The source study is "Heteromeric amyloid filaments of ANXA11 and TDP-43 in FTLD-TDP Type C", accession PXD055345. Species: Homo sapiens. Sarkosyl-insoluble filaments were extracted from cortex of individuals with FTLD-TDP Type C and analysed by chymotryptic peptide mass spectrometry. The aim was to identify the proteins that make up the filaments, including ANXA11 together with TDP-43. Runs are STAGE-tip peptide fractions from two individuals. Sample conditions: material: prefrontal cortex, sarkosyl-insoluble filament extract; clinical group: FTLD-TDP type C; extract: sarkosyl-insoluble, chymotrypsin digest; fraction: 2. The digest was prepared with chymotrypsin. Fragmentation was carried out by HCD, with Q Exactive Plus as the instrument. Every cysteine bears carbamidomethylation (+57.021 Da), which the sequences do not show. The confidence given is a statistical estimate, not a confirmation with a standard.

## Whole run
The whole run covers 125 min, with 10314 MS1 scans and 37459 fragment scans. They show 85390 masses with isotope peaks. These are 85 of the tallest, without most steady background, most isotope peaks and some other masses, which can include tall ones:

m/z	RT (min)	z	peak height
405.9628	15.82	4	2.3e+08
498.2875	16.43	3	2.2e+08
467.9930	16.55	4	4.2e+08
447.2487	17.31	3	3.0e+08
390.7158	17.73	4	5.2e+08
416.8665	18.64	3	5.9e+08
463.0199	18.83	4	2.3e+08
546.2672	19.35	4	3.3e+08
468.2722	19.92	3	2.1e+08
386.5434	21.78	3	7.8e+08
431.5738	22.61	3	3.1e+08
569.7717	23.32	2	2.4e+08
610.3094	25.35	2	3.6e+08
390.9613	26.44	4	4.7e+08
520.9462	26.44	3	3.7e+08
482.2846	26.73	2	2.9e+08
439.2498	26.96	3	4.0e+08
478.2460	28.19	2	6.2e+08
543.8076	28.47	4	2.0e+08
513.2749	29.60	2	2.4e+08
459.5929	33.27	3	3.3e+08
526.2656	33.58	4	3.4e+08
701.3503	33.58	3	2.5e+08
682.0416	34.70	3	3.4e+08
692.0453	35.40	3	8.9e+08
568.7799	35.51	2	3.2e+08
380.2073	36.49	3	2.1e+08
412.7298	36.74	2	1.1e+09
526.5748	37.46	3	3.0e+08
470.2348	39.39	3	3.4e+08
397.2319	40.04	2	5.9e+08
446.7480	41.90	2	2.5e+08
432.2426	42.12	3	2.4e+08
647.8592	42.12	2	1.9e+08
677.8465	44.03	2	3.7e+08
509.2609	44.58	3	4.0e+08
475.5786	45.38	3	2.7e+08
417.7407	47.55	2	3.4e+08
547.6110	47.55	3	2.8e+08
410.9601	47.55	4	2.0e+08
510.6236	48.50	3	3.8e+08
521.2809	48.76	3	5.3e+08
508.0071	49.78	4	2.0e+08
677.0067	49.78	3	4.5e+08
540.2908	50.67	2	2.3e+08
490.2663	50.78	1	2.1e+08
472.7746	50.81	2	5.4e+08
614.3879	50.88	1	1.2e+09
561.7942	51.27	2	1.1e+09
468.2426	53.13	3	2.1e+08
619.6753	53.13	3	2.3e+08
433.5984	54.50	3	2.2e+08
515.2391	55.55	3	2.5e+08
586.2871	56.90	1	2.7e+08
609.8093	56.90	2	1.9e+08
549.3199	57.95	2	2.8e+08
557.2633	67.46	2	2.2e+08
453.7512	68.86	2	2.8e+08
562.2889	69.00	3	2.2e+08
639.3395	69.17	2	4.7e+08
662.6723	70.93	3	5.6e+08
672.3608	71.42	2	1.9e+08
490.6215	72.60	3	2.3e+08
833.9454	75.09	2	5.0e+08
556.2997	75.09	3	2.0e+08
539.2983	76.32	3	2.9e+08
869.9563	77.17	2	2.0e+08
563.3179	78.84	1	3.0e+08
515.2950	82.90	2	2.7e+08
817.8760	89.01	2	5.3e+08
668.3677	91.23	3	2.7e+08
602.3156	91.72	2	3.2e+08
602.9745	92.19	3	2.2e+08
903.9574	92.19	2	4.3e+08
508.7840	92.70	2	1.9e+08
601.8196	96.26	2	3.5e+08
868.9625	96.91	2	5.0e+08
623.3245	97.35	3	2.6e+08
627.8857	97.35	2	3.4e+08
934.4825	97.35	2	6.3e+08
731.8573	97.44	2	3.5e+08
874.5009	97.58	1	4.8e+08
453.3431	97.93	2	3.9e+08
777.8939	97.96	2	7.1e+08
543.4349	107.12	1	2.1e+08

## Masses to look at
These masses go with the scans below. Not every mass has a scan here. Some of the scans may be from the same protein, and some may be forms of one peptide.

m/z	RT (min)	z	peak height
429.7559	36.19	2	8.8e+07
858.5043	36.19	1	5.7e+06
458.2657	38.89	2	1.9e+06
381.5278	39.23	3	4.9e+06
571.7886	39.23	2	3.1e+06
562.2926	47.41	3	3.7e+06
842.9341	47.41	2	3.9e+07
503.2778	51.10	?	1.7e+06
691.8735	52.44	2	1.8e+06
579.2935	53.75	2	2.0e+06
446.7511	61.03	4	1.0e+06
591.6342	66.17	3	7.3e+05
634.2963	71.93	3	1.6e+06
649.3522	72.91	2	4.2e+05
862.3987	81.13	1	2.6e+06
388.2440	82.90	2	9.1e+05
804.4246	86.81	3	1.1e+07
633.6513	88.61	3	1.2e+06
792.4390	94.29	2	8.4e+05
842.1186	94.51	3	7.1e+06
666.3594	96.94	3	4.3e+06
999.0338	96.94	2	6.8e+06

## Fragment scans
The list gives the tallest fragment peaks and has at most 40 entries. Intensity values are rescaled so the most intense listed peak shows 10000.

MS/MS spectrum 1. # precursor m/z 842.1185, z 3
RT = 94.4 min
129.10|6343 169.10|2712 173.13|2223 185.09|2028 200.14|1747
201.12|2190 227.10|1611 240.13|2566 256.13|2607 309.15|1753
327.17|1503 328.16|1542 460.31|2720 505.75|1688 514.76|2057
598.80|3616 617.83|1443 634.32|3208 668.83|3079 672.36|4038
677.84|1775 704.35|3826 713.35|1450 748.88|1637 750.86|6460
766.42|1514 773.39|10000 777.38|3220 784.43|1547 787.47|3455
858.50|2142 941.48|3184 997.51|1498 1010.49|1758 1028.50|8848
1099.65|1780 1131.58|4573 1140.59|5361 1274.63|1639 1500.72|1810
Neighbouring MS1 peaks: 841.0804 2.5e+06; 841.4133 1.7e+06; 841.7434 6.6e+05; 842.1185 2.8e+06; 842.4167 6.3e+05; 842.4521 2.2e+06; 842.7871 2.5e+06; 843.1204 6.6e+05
Best hit: SVGRQSSAPASPAASAAGLAGQAAKSLL (high, 99%)
From: Isoform 6 of Calcium/calmodulin-dependent protein kinase type II subunit gamma (CAMK2G, Q13555-6) (or a close relative)
Interpreted peaks:
129.10|6343(unassigned) 169.10|2712(b2-H2O) 173.13|2223(int SL-CO) 185.09|2028(int SP) 200.14|1747(int AK)
201.12|2190(int SL) 227.10|1611(unassigned) 240.13|2566(int APA) 256.13|2607(int SAP) 309.15|1753(unassigned)
327.17|1503(int SAPA) 328.16|1542(int AGQA) 460.31|2720(y4) 505.75|1688(b11-H2O^2) 514.76|2057(b11^2)
598.80|3616(b13^2) 617.83|1443(unassigned) 634.32|3208(b14^2) 668.83|3079(b15-H2O^2) 672.36|4038(unassigned)
677.84|1775(b15^2) 704.35|3826(b16-H2O^2) 713.35|1450(unassigned) 748.88|1637(b17^2) 750.86|6460(unassigned)
766.42|1514(unassigned) 773.39|10000(b8) 777.38|3220(b18^2) 784.43|1547(unassigned) 787.47|3455(y8)
858.50|2142(y9) 941.48|3184(b10) 997.51|1498(b23^2) 1010.49|1758(b11-H2O) 1028.50|8848(unassigned)
1099.65|1780(y12) 1131.58|4573(b26-H2O^2) 1140.59|5361(b26^2) 1274.63|1639(unassigned) 1500.72|1810(unassigned)

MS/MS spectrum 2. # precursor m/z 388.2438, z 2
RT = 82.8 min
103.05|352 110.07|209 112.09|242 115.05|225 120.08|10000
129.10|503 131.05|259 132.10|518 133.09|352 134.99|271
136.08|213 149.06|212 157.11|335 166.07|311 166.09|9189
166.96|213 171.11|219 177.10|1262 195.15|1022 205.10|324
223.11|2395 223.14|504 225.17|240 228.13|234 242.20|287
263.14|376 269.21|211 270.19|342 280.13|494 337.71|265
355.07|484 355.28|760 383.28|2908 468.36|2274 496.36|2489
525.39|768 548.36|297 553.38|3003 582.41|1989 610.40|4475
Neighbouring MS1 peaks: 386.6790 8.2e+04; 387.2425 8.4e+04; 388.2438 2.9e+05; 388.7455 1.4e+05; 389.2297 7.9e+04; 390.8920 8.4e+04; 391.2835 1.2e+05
Best hit: RILIGGF (fairly high, 85%) / IRLLGGF (very low, 10%)
From: Lysophospholipase-like protein 1 (LYPLAL1, Q5VWZ2) (or a close relative)
Interpreted peaks, assuming the first:
103.05|352(unassigned) 110.07|209(unassigned) 112.09|242(imm(R-NH3)) 115.05|225(int GG) 120.08|10000(imm(F))
129.10|503(unassigned) 131.05|259(unassigned) 132.10|518(unassigned) 133.09|352(unassigned) 134.99|271(unassigned)
136.08|213(unassigned) 149.06|212(unassigned) 157.11|335(unassigned) 166.07|311(unassigned) 166.09|9189(y1)
166.96|213(unassigned) 171.11|219(int IG) 177.10|1262(unassigned) 195.15|1022(unassigned) 205.10|324(y2-H2O)
223.11|2395(y2) 223.14|504(unassigned) 225.17|240(unassigned) 228.13|234(int IGG) 242.20|287(a2)
263.14|376(unassigned) 269.21|211(unassigned) 270.19|342(b2) 280.13|494(y3) 337.71|265(unassigned)
355.07|484(unassigned) 355.28|760(a3) 383.28|2908(b3) 468.36|2274(a4) 496.36|2489(b4)
525.39|768(a5) 548.36|297(unassigned) 553.38|3003(b5) 582.41|1989(a6) 610.40|4475(b6)

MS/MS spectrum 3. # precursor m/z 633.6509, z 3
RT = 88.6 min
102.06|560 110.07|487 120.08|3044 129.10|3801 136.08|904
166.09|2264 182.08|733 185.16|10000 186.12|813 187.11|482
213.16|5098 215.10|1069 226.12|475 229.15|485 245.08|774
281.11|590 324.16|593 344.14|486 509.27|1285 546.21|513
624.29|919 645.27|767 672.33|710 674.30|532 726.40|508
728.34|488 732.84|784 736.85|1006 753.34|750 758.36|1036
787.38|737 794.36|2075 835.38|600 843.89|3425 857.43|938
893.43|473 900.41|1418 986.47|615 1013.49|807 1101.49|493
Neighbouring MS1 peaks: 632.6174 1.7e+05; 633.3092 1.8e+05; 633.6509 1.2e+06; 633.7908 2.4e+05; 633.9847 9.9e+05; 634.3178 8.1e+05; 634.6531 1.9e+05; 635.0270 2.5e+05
Best hit: LVVDESDKLFEDGKTGF (high, 99%)
From: Probable ATP-dependent RNA helicase DDX52 (DDX52, Q9Y2R4)
Interpreted peaks:
102.06|560(imm(E)) 110.07|487(unassigned) 120.08|3044(imm(F)) 129.10|3801(unassigned) 136.08|904(unassigned)
166.09|2264(y1) 182.08|733(unassigned) 185.16|10000(a2) 186.12|813(int GK) 187.11|482(int VD-CO)
213.16|5098(b2) 215.10|1069(int VD) 226.12|475(unassigned) 229.15|485(unassigned) 245.08|774(int DE)
281.11|590(unassigned) 324.16|593(y3) 344.14|486(int VDE) 509.27|1285(y5) 546.21|513(unassigned)
624.29|919(unassigned) 645.27|767(unassigned) 672.33|710(y12^2) 674.30|532(unassigned) 726.40|508(unassigned)
728.34|488(y13-NH3^2) 732.84|784(unassigned) 736.85|1006(y13^2) 753.34|750(y7) 758.36|1036(b7)
787.38|737(unassigned) 794.36|2075(y14^2) 835.38|600(y15-NH3^2) 843.89|3425(y15^2) 857.43|938(unassigned)
893.43|473(y16^2) 900.41|1418(y8) 986.47|615(unassigned) 1013.49|807(y9) 1101.49|493(unassigned)

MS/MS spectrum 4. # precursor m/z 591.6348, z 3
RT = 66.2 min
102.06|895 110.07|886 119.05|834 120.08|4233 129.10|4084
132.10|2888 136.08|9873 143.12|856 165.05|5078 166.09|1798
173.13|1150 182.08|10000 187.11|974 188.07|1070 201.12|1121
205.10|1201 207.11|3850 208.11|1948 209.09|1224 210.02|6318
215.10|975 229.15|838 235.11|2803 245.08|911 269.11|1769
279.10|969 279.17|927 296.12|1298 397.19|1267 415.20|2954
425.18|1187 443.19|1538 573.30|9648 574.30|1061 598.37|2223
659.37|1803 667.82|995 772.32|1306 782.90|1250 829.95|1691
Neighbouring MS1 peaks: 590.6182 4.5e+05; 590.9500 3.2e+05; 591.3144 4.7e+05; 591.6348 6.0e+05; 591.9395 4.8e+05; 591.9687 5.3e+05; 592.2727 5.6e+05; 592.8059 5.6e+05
Best hit: SLRIQKVDVYDEGSY as its M+1 isotope (fairly high, 90%)
From: Limbic system-associated membrane protein (LSAMP, Q13449)
Interpreted peaks:
102.06|895(imm(E)) 110.07|886(unassigned) 119.05|834(unassigned) 120.08|4233(unassigned) 129.10|4084(unassigned)
132.10|2888(unassigned) 136.08|9873(imm(Y)) 143.12|856(unassigned) 165.05|5078(unassigned) 166.09|1798(unassigned)
173.13|1150(a2) 182.08|10000(y1) 187.11|974(unassigned) 188.07|1070(unassigned) 201.12|1121(b2)
205.10|1201(unassigned) 207.11|3850(unassigned) 208.11|1948(unassigned) 209.09|1224(unassigned) 210.02|6318(unassigned)
215.10|975(unassigned) 229.15|838(unassigned) 235.11|2803(unassigned) 245.08|911(unassigned) 269.11|1769(y2)
279.10|969(unassigned) 279.17|927(unassigned) 296.12|1298(unassigned) 397.19|1267(unassigned) 415.20|2954(unassigned)
425.18|1187(unassigned) 443.19|1538(unassigned) 573.30|9648(unassigned) 574.30|1061(unassigned) 598.37|2223(b5)
659.37|1803(b11^2) 667.82|995(unassigned) 772.32|1306(unassigned) 782.90|1250(unassigned) 829.95|1691(unassigned)

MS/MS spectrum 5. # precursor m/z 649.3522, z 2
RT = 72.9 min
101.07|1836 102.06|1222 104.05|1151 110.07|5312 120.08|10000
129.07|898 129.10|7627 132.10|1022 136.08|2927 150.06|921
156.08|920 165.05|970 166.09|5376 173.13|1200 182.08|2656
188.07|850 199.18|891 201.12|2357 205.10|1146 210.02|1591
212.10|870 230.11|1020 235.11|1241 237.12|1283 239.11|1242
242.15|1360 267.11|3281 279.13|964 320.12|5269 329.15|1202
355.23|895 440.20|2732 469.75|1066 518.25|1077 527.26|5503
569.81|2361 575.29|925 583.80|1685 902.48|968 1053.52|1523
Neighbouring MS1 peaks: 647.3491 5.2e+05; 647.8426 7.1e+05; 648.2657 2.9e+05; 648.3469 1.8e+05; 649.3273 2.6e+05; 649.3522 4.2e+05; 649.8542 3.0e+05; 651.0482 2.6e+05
Best hit: HELSKTELDIL (fairly high, 90%)
From: Lysophospholipase-like protein 1 (LYPLAL1, Q5VWZ2)
Interpreted peaks:
101.07|1836(unassigned) 102.06|1222(imm(E)) 104.05|1151(unassigned) 110.07|5312(imm(H)) 120.08|10000(unassigned)
129.07|898(unassigned) 129.10|7627(unassigned) 132.10|1022(y1) 136.08|2927(unassigned) 150.06|921(unassigned)
156.08|920(unassigned) 165.05|970(unassigned) 166.09|5376(unassigned) 173.13|1200(unassigned) 182.08|2656(unassigned)
188.07|850(unassigned) 199.18|891(unassigned) 201.12|2357(unassigned) 205.10|1146(unassigned) 210.02|1591(unassigned)
212.10|870(unassigned) 230.11|1020(unassigned) 235.11|1241(unassigned) 237.12|1283(unassigned) 239.11|1242(a2)
242.15|1360(unassigned) 267.11|3281(b2) 279.13|964(unassigned) 320.12|5269(unassigned) 329.15|1202(unassigned)
355.23|895(unassigned) 440.20|2732(unassigned) 469.75|1066(b8^2) 518.25|1077(b9-H2O^2) 527.26|5503(b9^2)
569.81|2361(unassigned) 575.29|925(b10-NH3^2) 583.80|1685(b10^2) 902.48|968(unassigned) 1053.52|1523(b9)

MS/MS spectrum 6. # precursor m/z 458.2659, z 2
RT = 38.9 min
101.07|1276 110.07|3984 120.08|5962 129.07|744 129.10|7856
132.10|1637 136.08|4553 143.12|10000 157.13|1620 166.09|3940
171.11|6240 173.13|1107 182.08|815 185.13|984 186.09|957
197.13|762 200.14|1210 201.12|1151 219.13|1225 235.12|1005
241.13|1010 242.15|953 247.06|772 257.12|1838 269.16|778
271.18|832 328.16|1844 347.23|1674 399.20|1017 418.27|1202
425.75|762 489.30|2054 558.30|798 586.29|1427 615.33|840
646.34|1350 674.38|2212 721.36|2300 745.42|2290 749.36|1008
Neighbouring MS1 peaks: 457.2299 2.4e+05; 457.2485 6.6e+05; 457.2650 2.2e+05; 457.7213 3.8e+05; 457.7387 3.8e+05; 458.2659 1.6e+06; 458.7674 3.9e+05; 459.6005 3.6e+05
Best hit: GLAGQAAKSL (high, 99%)
From: Isoform 6 of Calcium/calmodulin-dependent protein kinase type II subunit gamma (CAMK2G, Q13555-6) (or a close relative)
Interpreted peaks:
101.07|1276(imm(Q)) 110.07|3984(unassigned) 120.08|5962(unassigned) 129.07|744(unassigned) 129.10|7856(unassigned)
132.10|1637(y1) 136.08|4553(unassigned) 143.12|10000(a2) 157.13|1620(unassigned) 166.09|3940(unassigned)
171.11|6240(b2) 173.13|1107(unassigned) 182.08|815(unassigned) 185.13|984(unassigned) 186.09|957(unassigned)
197.13|762(unassigned) 200.14|1210(unassigned) 201.12|1151(y2-H2O) 219.13|1225(y2) 235.12|1005(unassigned)
241.13|1010(unassigned) 242.15|953(b3) 247.06|772(unassigned) 257.12|1838(int AGQ) 269.16|778(unassigned)
271.18|832(int AAK) 328.16|1844(int AGQA) 347.23|1674(y3) 399.20|1017(unassigned) 418.27|1202(y4)
425.75|762(unassigned) 489.30|2054(y5) 558.30|798(unassigned) 586.29|1427(unassigned) 615.33|840(unassigned)
646.34|1350(unassigned) 674.38|2212(y7) 721.36|2300(unassigned) 745.42|2290(y8) 749.36|1008(unassigned)

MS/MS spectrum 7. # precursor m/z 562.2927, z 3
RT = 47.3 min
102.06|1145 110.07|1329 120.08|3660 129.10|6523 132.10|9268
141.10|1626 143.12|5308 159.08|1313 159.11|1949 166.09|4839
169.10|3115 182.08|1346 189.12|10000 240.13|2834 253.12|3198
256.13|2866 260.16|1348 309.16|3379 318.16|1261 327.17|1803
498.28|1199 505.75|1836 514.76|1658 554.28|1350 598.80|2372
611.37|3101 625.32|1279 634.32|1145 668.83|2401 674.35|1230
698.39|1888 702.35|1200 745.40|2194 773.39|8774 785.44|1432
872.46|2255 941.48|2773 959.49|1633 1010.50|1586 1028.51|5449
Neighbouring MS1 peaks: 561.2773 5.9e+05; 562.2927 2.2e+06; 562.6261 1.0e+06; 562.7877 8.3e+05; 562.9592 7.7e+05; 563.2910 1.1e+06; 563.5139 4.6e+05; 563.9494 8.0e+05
Compared with scan 1, this peptide measures about 839.48 Da lighter. Shared peaks include that scan's b8, b10, b11^2, b13^2 and b14^2.
Best hit: SVGRQSSAPASPAASAAGL (high, 99%)
From: Isoform 6 of Calcium/calmodulin-dependent protein kinase type II subunit gamma (CAMK2G, Q13555-6) (or a close relative)
Interpreted peaks:
102.06|1145(unassigned) 110.07|1329(unassigned) 120.08|3660(unassigned) 129.10|6523(unassigned) 132.10|9268(y1)
141.10|1626(unassigned) 143.12|5308(unassigned) 159.08|1313(int SA) 159.11|1949(a2) 166.09|4839(unassigned)
169.10|3115(b2-H2O) 182.08|1346(unassigned) 189.12|10000(y2) 240.13|2834(int APA) 253.12|3198(unassigned)
256.13|2866(int SAP) 260.16|1348(y3) 309.16|3379(unassigned) 318.16|1261(unassigned) 327.17|1803(int SAPA)
498.28|1199(unassigned) 505.75|1836(b11-H2O^2) 514.76|1658(b11^2) 554.28|1350(b12-H2O^2) 598.80|2372(b13^2)
611.37|3101(unassigned) 625.32|1279(b14-H2O^2) 634.32|1145(b14^2) 668.83|2401(b15-H2O^2) 674.35|1230(unassigned)
698.39|1888(unassigned) 702.35|1200(b7) 745.40|2194(a8) 773.39|8774(b8) 785.44|1432(unassigned)
872.46|2255(unassigned) 941.48|2773(b10) 959.49|1633(unassigned) 1010.50|1586(b11-H2O) 1028.51|5449(b11)

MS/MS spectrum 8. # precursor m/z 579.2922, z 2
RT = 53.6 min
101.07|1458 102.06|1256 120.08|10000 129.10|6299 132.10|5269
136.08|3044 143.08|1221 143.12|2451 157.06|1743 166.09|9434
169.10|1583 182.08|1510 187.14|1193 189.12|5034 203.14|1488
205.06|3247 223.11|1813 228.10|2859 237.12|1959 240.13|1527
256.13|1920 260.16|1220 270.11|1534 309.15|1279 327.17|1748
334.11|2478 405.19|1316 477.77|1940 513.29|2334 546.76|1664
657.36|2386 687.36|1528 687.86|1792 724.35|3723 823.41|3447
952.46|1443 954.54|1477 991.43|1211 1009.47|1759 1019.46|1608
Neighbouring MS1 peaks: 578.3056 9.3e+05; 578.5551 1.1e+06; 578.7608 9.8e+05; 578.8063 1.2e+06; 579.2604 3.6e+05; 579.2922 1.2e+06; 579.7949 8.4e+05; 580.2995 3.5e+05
Compared with scan 7, this peptide measures about 527.29 Da lighter. The peaks in common include scan 7's y1, y2 and y3.
Best hit: SSAPASPAASAAGL (fairly high, 90%)
From: Isoform 6 of Calcium/calmodulin-dependent protein kinase type II subunit gamma (CAMK2G, Q13555-6) (or a close relative)
Interpreted peaks:
101.07|1458(unassigned) 102.06|1256(unassigned) 120.08|10000(unassigned) 129.10|6299(unassigned) 132.10|5269(y1)
136.08|3044(unassigned) 143.08|1221(unassigned) 143.12|2451(unassigned) 157.06|1743(b2-H2O) 166.09|9434(unassigned)
169.10|1583(unassigned) 182.08|1510(unassigned) 187.14|1193(unassigned) 189.12|5034(y2) 203.14|1488(unassigned)
205.06|3247(unassigned) 223.11|1813(unassigned) 228.10|2859(b3-H2O) 237.12|1959(unassigned) 240.13|1527(unassigned)
256.13|1920(unassigned) 260.16|1220(y3) 270.11|1534(unassigned) 309.15|1279(unassigned) 327.17|1748(unassigned)
334.11|2478(unassigned) 405.19|1316(unassigned) 477.77|1940(unassigned) 513.29|2334(unassigned) 546.76|1664(unassigned)
657.36|2386(y8) 687.36|1528(unassigned) 687.86|1792(unassigned) 724.35|3723(unassigned) 823.41|3447(unassigned)
952.46|1443(unassigned) 954.54|1477(unassigned) 991.43|1211(unassigned) 1009.47|1759(unassigned) 1019.46|1608(unassigned)

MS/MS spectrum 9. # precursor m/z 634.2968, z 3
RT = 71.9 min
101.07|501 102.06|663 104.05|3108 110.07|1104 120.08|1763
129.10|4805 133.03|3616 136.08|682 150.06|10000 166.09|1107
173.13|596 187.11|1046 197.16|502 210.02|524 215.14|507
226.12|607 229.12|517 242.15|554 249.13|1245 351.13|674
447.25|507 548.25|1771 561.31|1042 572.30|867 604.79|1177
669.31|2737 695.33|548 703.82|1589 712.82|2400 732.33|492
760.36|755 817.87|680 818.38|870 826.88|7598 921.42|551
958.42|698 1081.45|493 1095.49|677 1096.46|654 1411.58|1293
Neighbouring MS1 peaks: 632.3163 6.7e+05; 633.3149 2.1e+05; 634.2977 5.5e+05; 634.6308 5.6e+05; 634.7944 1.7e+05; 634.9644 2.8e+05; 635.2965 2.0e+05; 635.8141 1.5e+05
Best hit: KITNDCPEHLESIDVM (high, 99%)
From: Lysophospholipase-like protein 1 (LYPLAL1, Q5VWZ2)
Interpreted peaks:
101.07|501(unassigned) 102.06|663(imm(E)) 104.05|3108(imm(M)) 110.07|1104(imm(H)) 120.08|1763(unassigned)
129.10|4805(unassigned) 133.03|3616(unassigned) 136.08|682(unassigned) 150.06|10000(y1) 166.09|1107(unassigned)
173.13|596(unassigned) 187.11|1046(unassigned) 197.16|502(unassigned) 210.02|524(unassigned) 215.14|507(int IT)
226.12|607(unassigned) 229.12|517(int ID) 242.15|554(unassigned) 249.13|1245(y2) 351.13|674(unassigned)
447.25|507(unassigned) 548.25|1771(b9^2) 561.31|1042(unassigned) 572.30|867(b5) 604.79|1177(b10^2)
669.31|2737(b11^2) 695.33|548(unassigned) 703.82|1589(b12-H2O^2) 712.82|2400(b12^2) 732.33|492(b6)
760.36|755(b13-H2O^2) 817.87|680(b14-H2O^2) 818.38|870(b14-NH3^2) 826.88|7598(b14^2) 921.42|551(unassigned)
958.42|698(b8) 1081.45|493(unassigned) 1095.49|677(b9) 1096.46|654(unassigned) 1411.58|1293(unassigned)

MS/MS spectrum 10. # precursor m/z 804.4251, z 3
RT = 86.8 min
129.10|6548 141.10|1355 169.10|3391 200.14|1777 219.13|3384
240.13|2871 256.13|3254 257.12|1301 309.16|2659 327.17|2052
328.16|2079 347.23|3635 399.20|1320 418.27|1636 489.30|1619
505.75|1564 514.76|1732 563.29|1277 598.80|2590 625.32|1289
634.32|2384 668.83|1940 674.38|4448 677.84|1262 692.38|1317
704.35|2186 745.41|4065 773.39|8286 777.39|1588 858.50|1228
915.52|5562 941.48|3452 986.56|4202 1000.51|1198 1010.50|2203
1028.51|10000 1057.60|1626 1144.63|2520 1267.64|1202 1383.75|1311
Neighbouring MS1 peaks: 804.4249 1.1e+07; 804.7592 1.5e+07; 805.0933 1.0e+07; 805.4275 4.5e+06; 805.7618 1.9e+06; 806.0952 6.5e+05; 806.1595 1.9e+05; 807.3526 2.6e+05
Relative to scan 1, this peptide measures about 113.08 Da lighter. Shared peaks include that scan's b8, b10, b11^2, b13^2, b14^2, b15^2 and b18^2. Moved by the same mass: scan 1's y4 to 347.23 (y3 here), y8 to 674.38 (y7 here), y9 to 745.41 (y8 here), y12 to 986.56 (y11 here).
Best hit: SVGRQSSAPASPAASAAGLAGQAAKSL (high, 99%)
From: Isoform 6 of Calcium/calmodulin-dependent protein kinase type II subunit gamma (CAMK2G, Q13555-6) (or a close relative)
Interpreted peaks:
129.10|6548(unassigned) 141.10|1355(unassigned) 169.10|3391(b2-H2O) 200.14|1777(int AK) 219.13|3384(y2)
240.13|2871(int APA) 256.13|3254(int SAP) 257.12|1301(int AGQ) 309.16|2659(unassigned) 327.17|2052(int SAPA)
328.16|2079(int AGQA) 347.23|3635(y3) 399.20|1320(unassigned) 418.27|1636(y4) 489.30|1619(y5)
505.75|1564(b11-H2O^2) 514.76|1732(b11^2) 563.29|1277(b12^2) 598.80|2590(b13^2) 625.32|1289(b14-H2O^2)
634.32|2384(b14^2) 668.83|1940(b15-H2O^2) 674.38|4448(y7) 677.84|1262(b15^2) 692.38|1317(y16^2)
704.35|2186(b16-H2O^2) 745.41|4065(y8) 773.39|8286(b8) 777.39|1588(b18^2) 858.50|1228(y9)
915.52|5562(y10) 941.48|3452(b10) 986.56|4202(y11) 1000.51|1198(a11) 1010.50|2203(b11-H2O)
1028.51|10000(b11) 1057.60|1626(y12) 1144.63|2520(y13) 1267.64|1202(b14) 1383.75|1311(y16)

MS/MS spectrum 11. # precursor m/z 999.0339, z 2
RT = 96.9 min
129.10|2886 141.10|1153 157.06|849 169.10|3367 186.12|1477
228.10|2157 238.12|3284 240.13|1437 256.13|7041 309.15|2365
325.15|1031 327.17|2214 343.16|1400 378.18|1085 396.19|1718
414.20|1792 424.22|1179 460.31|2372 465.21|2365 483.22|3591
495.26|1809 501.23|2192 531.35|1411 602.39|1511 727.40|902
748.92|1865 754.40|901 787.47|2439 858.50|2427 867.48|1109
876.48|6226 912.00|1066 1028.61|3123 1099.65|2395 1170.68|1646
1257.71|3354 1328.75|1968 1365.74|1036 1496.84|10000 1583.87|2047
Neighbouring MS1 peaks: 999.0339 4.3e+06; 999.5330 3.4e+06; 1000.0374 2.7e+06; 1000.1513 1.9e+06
Relative to scan 1, the neutral mass is about 527.28 Da lighter. Shared peaks include that scan's y4, y8, y9 and y12. Moved by the same mass: scan 1's b10 to 414.20 (b5 here).
Best hit: SSAPASPAASAAGLAGQAAKSLL (high, 99%)
From: Isoform 6 of Calcium/calmodulin-dependent protein kinase type II subunit gamma (CAMK2G, Q13555-6) (or a close relative)
Interpreted peaks:
129.10|2886(unassigned) 141.10|1153(int AP-CO) 157.06|849(b2-H2O) 169.10|3367(int AP) 186.12|1477(unassigned)
228.10|2157(b3-H2O) 238.12|3284(int SAP-H2O) 240.13|1437(int APA) 256.13|7041(int SAP) 309.15|2365(unassigned)
325.15|1031(b4-H2O) 327.17|2214(int SAPA) 343.16|1400(b4) 378.18|1085(unassigned) 396.19|1718(b5-H2O)
414.20|1792(b5) 424.22|1179(int PASPA) 460.31|2372(y4) 465.21|2365(unassigned) 483.22|3591(b6-H2O)
495.26|1809(int PASPAA) 501.23|2192(b6) 531.35|1411(y5) 602.39|1511(y6) 727.40|902(unassigned)
748.92|1865(y17^2) 754.40|901(unassigned) 787.47|2439(y8) 858.50|2427(y9) 867.48|1109(y20-H2O^2)
876.48|6226(y20^2) 912.00|1066(y21^2) 1028.61|3123(y11) 1099.65|2395(y12) 1170.68|1646(y13)
1257.71|3354(y14) 1328.75|1968(y15) 1365.74|1036(unassigned) 1496.84|10000(y17) 1583.87|2047(y18)

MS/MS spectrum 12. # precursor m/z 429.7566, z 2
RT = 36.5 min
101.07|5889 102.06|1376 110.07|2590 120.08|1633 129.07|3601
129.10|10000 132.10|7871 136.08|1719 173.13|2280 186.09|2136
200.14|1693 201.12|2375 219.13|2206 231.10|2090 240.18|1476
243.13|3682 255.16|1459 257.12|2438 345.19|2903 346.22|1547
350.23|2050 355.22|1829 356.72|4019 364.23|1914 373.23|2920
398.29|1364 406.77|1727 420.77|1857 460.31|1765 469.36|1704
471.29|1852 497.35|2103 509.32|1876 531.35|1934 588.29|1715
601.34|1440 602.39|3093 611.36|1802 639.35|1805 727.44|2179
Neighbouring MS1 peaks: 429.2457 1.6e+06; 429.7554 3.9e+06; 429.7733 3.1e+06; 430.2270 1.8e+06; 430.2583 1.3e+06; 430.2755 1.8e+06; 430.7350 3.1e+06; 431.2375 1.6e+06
Against scan 11, this peptide measures about 1138.55 Da lighter. Shared peaks include that scan's y4, y5 and y6.
Best hit: AGQAAKSLL (high, 99%)
From: Isoform 6 of Calcium/calmodulin-dependent protein kinase type II subunit gamma (CAMK2G, Q13555-6) (or a close relative)
Interpreted peaks:
101.07|5889(a2) 102.06|1376(unassigned) 110.07|2590(unassigned) 120.08|1633(unassigned) 129.07|3601(b2)
129.10|10000(unassigned) 132.10|7871(y1) 136.08|1719(unassigned) 173.13|2280(unassigned) 186.09|2136(unassigned)
200.14|1693(unassigned) 201.12|2375(unassigned) 219.13|2206(unassigned) 231.10|2090(unassigned) 240.18|1476(unassigned)
243.13|3682(unassigned) 255.16|1459(unassigned) 257.12|2438(b3) 345.19|2903(unassigned) 346.22|1547(unassigned)
350.23|2050(unassigned) 355.22|1829(unassigned) 356.72|4019(y7-H2O^2) 364.23|1914(unassigned) 373.23|2920(unassigned)
398.29|1364(unassigned) 406.77|1727(unassigned) 420.77|1857(unassigned) 460.31|1765(y4) 469.36|1704(unassigned)
471.29|1852(unassigned) 497.35|2103(unassigned) 509.32|1876(unassigned) 531.35|1934(y5) 588.29|1715(unassigned)
601.34|1440(unassigned) 602.39|3093(y6) 611.36|1802(unassigned) 639.35|1805(unassigned) 727.44|2179(unassigned)

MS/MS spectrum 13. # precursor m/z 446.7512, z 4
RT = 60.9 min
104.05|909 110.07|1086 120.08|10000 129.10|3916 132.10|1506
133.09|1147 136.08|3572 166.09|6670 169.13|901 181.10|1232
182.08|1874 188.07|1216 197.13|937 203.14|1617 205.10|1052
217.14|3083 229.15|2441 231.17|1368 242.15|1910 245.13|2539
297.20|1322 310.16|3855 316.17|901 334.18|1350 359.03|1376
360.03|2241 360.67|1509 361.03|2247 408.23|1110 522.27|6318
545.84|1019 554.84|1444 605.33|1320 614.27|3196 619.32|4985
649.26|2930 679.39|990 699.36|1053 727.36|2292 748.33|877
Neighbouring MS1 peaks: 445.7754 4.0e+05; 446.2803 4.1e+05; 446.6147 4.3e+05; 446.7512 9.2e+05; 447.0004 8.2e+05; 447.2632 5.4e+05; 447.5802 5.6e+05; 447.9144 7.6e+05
Best hit: QHIKIIYPTAPPRSY (low, 60%)
From: Lysophospholipase-like protein 1 (LYPLAL1, Q5VWZ2), if the peptide is right
Interpreted peaks:
104.05|909(unassigned) 110.07|1086(imm(H)) 120.08|10000(unassigned) 129.10|3916(unassigned) 132.10|1506(unassigned)
133.09|1147(unassigned) 136.08|3572(imm(Y)) 166.09|6670(unassigned) 169.13|901(unassigned) 181.10|1232(unassigned)
182.08|1874(y1) 188.07|1216(unassigned) 197.13|937(unassigned) 203.14|1617(unassigned) 205.10|1052(unassigned)
217.14|3083(unassigned) 229.15|2441(unassigned) 231.17|1368(unassigned) 242.15|1910(unassigned) 245.13|2539(unassigned)
297.20|1322(unassigned) 310.16|3855(y5^2) 316.17|901(unassigned) 334.18|1350(unassigned) 359.03|1376(unassigned)
360.03|2241(unassigned) 360.67|1509(unassigned) 361.03|2247(unassigned) 408.23|1110(unassigned) 522.27|6318(y4)
545.84|1019(unassigned) 554.84|1444(unassigned) 605.33|1320(unassigned) 614.27|3196(unassigned) 619.32|4985(y5)
649.26|2930(unassigned) 679.39|990(unassigned) 699.36|1053(unassigned) 727.36|2292(unassigned) 748.33|877(unassigned)

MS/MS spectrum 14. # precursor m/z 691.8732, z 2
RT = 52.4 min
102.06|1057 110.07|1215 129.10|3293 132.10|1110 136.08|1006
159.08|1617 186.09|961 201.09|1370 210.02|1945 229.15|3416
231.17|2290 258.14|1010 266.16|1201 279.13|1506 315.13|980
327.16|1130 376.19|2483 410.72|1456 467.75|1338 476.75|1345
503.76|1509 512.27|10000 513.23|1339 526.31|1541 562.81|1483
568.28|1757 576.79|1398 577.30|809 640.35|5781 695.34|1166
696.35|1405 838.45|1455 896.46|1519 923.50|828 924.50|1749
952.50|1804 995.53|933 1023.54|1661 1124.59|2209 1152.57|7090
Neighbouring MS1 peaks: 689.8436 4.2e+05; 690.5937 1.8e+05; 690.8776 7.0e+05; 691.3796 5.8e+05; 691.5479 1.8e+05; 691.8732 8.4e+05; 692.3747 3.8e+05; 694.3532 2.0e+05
Best hit: RALGQNPTNAEVL (high, 99%)
From: Myosin light chain 4 (MYL4, P12829) (or a close relative)
Interpreted peaks:
102.06|1057(imm(E)) 110.07|1215(unassigned) 129.10|3293(unassigned) 132.10|1110(y1) 136.08|1006(unassigned)
159.08|1617(unassigned) 186.09|961(int GQ) 201.09|1370(int AE) 210.02|1945(unassigned) 229.15|3416(unassigned)
231.17|2290(y2) 258.14|1010(unassigned) 266.16|1201(unassigned) 279.13|1506(unassigned) 315.13|980(int NAE)
327.16|1130(unassigned) 376.19|2483(unassigned) 410.72|1456(b8-H2O^2) 467.75|1338(b9-H2O^2) 476.75|1345(b9^2)
503.76|1509(b10-NH3^2) 512.27|10000(b10^2) 513.23|1339(int PTNAE) 526.31|1541(b5) 562.81|1483(unassigned)
568.28|1757(b11-NH3^2) 576.79|1398(b11^2) 577.30|809(unassigned) 640.35|5781(b6) 695.34|1166(unassigned)
696.35|1405(unassigned) 838.45|1455(b8) 896.46|1519(unassigned) 923.50|828(unassigned) 924.50|1749(a9)
952.50|1804(b9) 995.53|933(a10) 1023.54|1661(b10) 1124.59|2209(unassigned) 1152.57|7090(b11)

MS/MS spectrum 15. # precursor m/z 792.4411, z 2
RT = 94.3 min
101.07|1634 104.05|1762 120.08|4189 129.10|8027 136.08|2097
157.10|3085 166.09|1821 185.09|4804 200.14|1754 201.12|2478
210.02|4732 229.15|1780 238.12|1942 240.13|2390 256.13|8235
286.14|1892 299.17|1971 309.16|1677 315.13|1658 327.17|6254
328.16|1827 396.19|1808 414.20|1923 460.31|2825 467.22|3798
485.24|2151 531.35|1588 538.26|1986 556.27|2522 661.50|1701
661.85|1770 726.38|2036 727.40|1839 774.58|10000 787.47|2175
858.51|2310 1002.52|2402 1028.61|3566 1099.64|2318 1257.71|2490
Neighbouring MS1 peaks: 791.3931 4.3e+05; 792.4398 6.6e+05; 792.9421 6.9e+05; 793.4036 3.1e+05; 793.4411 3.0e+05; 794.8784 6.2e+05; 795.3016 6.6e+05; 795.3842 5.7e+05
Against scan 11, the neutral mass is about 413.19 Da lighter. The peaks in common include scan 11's y4, y5, y8, y9, y11, y12 and y14.
Best hit: SPAASAAGLAGQAAKSLL (high, 99%)
From: Isoform 6 of Calcium/calmodulin-dependent protein kinase type II subunit gamma (CAMK2G, Q13555-6) (or a close relative)
Interpreted peaks:
101.07|1634(imm(Q)) 104.05|1762(unassigned) 120.08|4189(unassigned) 129.10|8027(unassigned) 136.08|2097(unassigned)
157.10|3085(a2) 166.09|1821(unassigned) 185.09|4804(b2) 200.14|1754(int AK) 201.12|2478(int SL)
210.02|4732(unassigned) 229.15|1780(unassigned) 238.12|1942(b3-H2O) 240.13|2390(int PAA) 256.13|8235(b3)
286.14|1892(unassigned) 299.17|1971(a4) 309.16|1677(b4-H2O) 315.13|1658(unassigned) 327.17|6254(b4)
328.16|1827(int AGQA) 396.19|1808(b5-H2O) 414.20|1923(b5) 460.31|2825(y4) 467.22|3798(b6-H2O)
485.24|2151(b6) 531.35|1588(y5) 538.26|1986(b7-H2O) 556.27|2522(b7) 661.50|1701(unassigned)
661.85|1770(unassigned) 726.38|2036(b9) 727.40|1839(unassigned) 774.58|10000(unassigned) 787.47|2175(y8)
858.51|2310(y9) 1002.52|2402(unassigned) 1028.61|3566(y11) 1099.64|2318(y12) 1257.71|2490(y14)

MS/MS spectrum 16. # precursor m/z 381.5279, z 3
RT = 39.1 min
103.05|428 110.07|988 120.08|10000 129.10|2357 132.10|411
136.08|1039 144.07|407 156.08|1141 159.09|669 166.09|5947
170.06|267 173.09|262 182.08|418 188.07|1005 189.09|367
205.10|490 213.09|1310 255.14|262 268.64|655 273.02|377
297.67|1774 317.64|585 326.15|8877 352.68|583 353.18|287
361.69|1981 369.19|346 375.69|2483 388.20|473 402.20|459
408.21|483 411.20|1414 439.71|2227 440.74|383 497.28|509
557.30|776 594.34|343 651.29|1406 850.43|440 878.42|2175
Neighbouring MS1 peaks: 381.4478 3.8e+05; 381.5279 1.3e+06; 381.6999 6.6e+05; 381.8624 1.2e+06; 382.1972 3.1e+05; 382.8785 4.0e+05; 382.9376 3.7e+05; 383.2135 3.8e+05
Best hit: RNHQDVAGVF (high, 99%)
From: Lysophospholipase-like protein 1 (LYPLAL1, Q5VWZ2)
Interpreted peaks:
103.05|428(unassigned) 110.07|988(imm(H)) 120.08|10000(imm(F)) 129.10|2357(unassigned) 132.10|411(unassigned)
136.08|1039(unassigned) 144.07|407(unassigned) 156.08|1141(unassigned) 159.09|669(unassigned) 166.09|5947(y1)
170.06|267(unassigned) 173.09|262(unassigned) 182.08|418(unassigned) 188.07|1005(unassigned) 189.09|367(unassigned)
205.10|490(unassigned) 213.09|1310(unassigned) 255.14|262(unassigned) 268.64|655(b4^2) 273.02|377(unassigned)
297.67|1774(unassigned) 317.64|585(b5-NH3^2) 326.15|8877(b5^2) 352.68|583(unassigned) 353.18|287(unassigned)
361.69|1981(unassigned) 369.19|346(unassigned) 375.69|2483(b6^2) 388.20|473(unassigned) 402.20|459(b7-H2O^2)
408.21|483(b3) 411.20|1414(b7^2) 439.71|2227(b8^2) 440.74|383(unassigned) 497.28|509(unassigned)
557.30|776(unassigned) 594.34|343(unassigned) 651.29|1406(b5) 850.43|440(a8) 878.42|2175(b8)

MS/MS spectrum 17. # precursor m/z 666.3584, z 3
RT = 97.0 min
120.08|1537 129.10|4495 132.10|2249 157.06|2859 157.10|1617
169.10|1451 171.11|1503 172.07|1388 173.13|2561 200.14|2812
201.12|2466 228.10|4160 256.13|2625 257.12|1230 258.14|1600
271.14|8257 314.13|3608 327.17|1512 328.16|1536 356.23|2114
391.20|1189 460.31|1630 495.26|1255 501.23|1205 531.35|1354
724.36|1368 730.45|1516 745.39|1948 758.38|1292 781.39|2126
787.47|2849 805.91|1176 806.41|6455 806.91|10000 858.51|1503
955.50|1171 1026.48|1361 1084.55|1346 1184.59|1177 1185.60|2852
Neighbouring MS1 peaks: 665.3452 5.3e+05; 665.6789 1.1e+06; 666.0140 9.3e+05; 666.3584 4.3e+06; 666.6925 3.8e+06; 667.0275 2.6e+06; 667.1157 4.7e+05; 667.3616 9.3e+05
Same neutral mass as scan 11, in a different charge state and at about the same time. The peaks in common include that scan's b6, y4, y5, y8 and y9.
Best hit: SSAPASPAASAAGLAGQAAKSLL (fairly high, 90%)
From: Isoform 6 of Calcium/calmodulin-dependent protein kinase type II subunit gamma (CAMK2G, Q13555-6) (or a close relative)
Interpreted peaks:
120.08|1537(unassigned) 129.10|4495(unassigned) 132.10|2249(y1) 157.06|2859(b2-H2O) 157.10|1617(unassigned)
169.10|1451(unassigned) 171.11|1503(unassigned) 172.07|1388(unassigned) 173.13|2561(unassigned) 200.14|2812(unassigned)
201.12|2466(unassigned) 228.10|4160(b3-H2O) 256.13|2625(int SAP) 257.12|1230(int AGQ) 258.14|1600(unassigned)
271.14|8257(int QAA) 314.13|3608(unassigned) 327.17|1512(int SAPA) 328.16|1536(int AGQA) 356.23|2114(unassigned)
391.20|1189(unassigned) 460.31|1630(y4) 495.26|1255(int PASPAA) 501.23|1205(b6) 531.35|1354(y5)
724.36|1368(unassigned) 730.45|1516(y7) 745.39|1948(unassigned) 758.38|1292(unassigned) 781.39|2126(unassigned)
787.47|2849(y8) 805.91|1176(unassigned) 806.41|6455(unassigned) 806.91|10000(unassigned) 858.51|1503(y9)
955.50|1171(unassigned) 1026.48|1361(b13) 1084.55|1346(unassigned) 1184.59|1177(unassigned) 1185.60|2852(unassigned)

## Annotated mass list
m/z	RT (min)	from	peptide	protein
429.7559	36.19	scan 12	AGQAAKSLL	CAMK2G (or a close relative)
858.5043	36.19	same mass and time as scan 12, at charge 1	AGQAAKSLL	CAMK2G (or a close relative)
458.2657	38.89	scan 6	GLAGQAAKSL	CAMK2G (or a close relative)
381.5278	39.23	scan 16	RNHQDVAGVF	LYPLAL1
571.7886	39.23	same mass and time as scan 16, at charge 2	RNHQDVAGVF	LYPLAL1
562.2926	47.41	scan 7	SVGRQSSAPASPAASAAGL	CAMK2G (or a close relative)
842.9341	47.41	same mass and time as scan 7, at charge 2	SVGRQSSAPASPAASAAGL	CAMK2G (or a close relative)
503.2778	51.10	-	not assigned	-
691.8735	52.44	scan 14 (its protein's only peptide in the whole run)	RALGQNPTNAEVL	MYL4 (or a close relative) (rests on one peptide)
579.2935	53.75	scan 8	SSAPASPAASAAGL	CAMK2G (or a close relative)
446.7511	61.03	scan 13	QHIKIIYPTAPPRSY (uncertain)	LYPLAL1, if the peptide is right
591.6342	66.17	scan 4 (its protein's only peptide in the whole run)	SLRIQKVDVYDEGSY as its M+1 isotope	LSAMP (rests on one peptide)
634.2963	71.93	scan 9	KITNDCPEHLESIDVM	LYPLAL1
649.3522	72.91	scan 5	HELSKTELDIL	LYPLAL1
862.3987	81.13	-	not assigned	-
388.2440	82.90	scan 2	RILIGGF	LYPLAL1 (or a close relative)
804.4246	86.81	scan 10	SVGRQSSAPASPAASAAGLAGQAAKSL	CAMK2G (or a close relative)
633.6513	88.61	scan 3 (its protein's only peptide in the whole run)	LVVDESDKLFEDGKTGF	DDX52 (rests on one peptide)
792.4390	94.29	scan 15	SPAASAAGLAGQAAKSLL	CAMK2G (or a close relative)
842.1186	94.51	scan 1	SVGRQSSAPASPAASAAGLAGQAAKSLL	CAMK2G (or a close relative)
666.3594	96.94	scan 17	SSAPASPAASAAGLAGQAAKSLL	CAMK2G (or a close relative)
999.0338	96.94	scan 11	SSAPASPAASAAGLAGQAAKSLL	CAMK2G (or a close relative)

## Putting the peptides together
- Scans 1, 6, 7, 8, 10, 11, 12, 15 and 17: 8 peptides of Isoform 6 of Calcium/calmodulin-dependent protein kinase type II subunit gamma (CAMK2G, Q13555-6). These scans cover residues 315-342 of its 588 residues. Each could also come from a close relative.
- Scans 2, 5, 9 and 16: 4 peptides of Lysophospholipase-like protein 1 (LYPLAL1, Q5VWZ2). These scans cover residues 82-97, 117-123, 136-145 and 211-221 of its 237 residues. 1 of the peptides could also come from a close relative. Scan 13 may belong here too.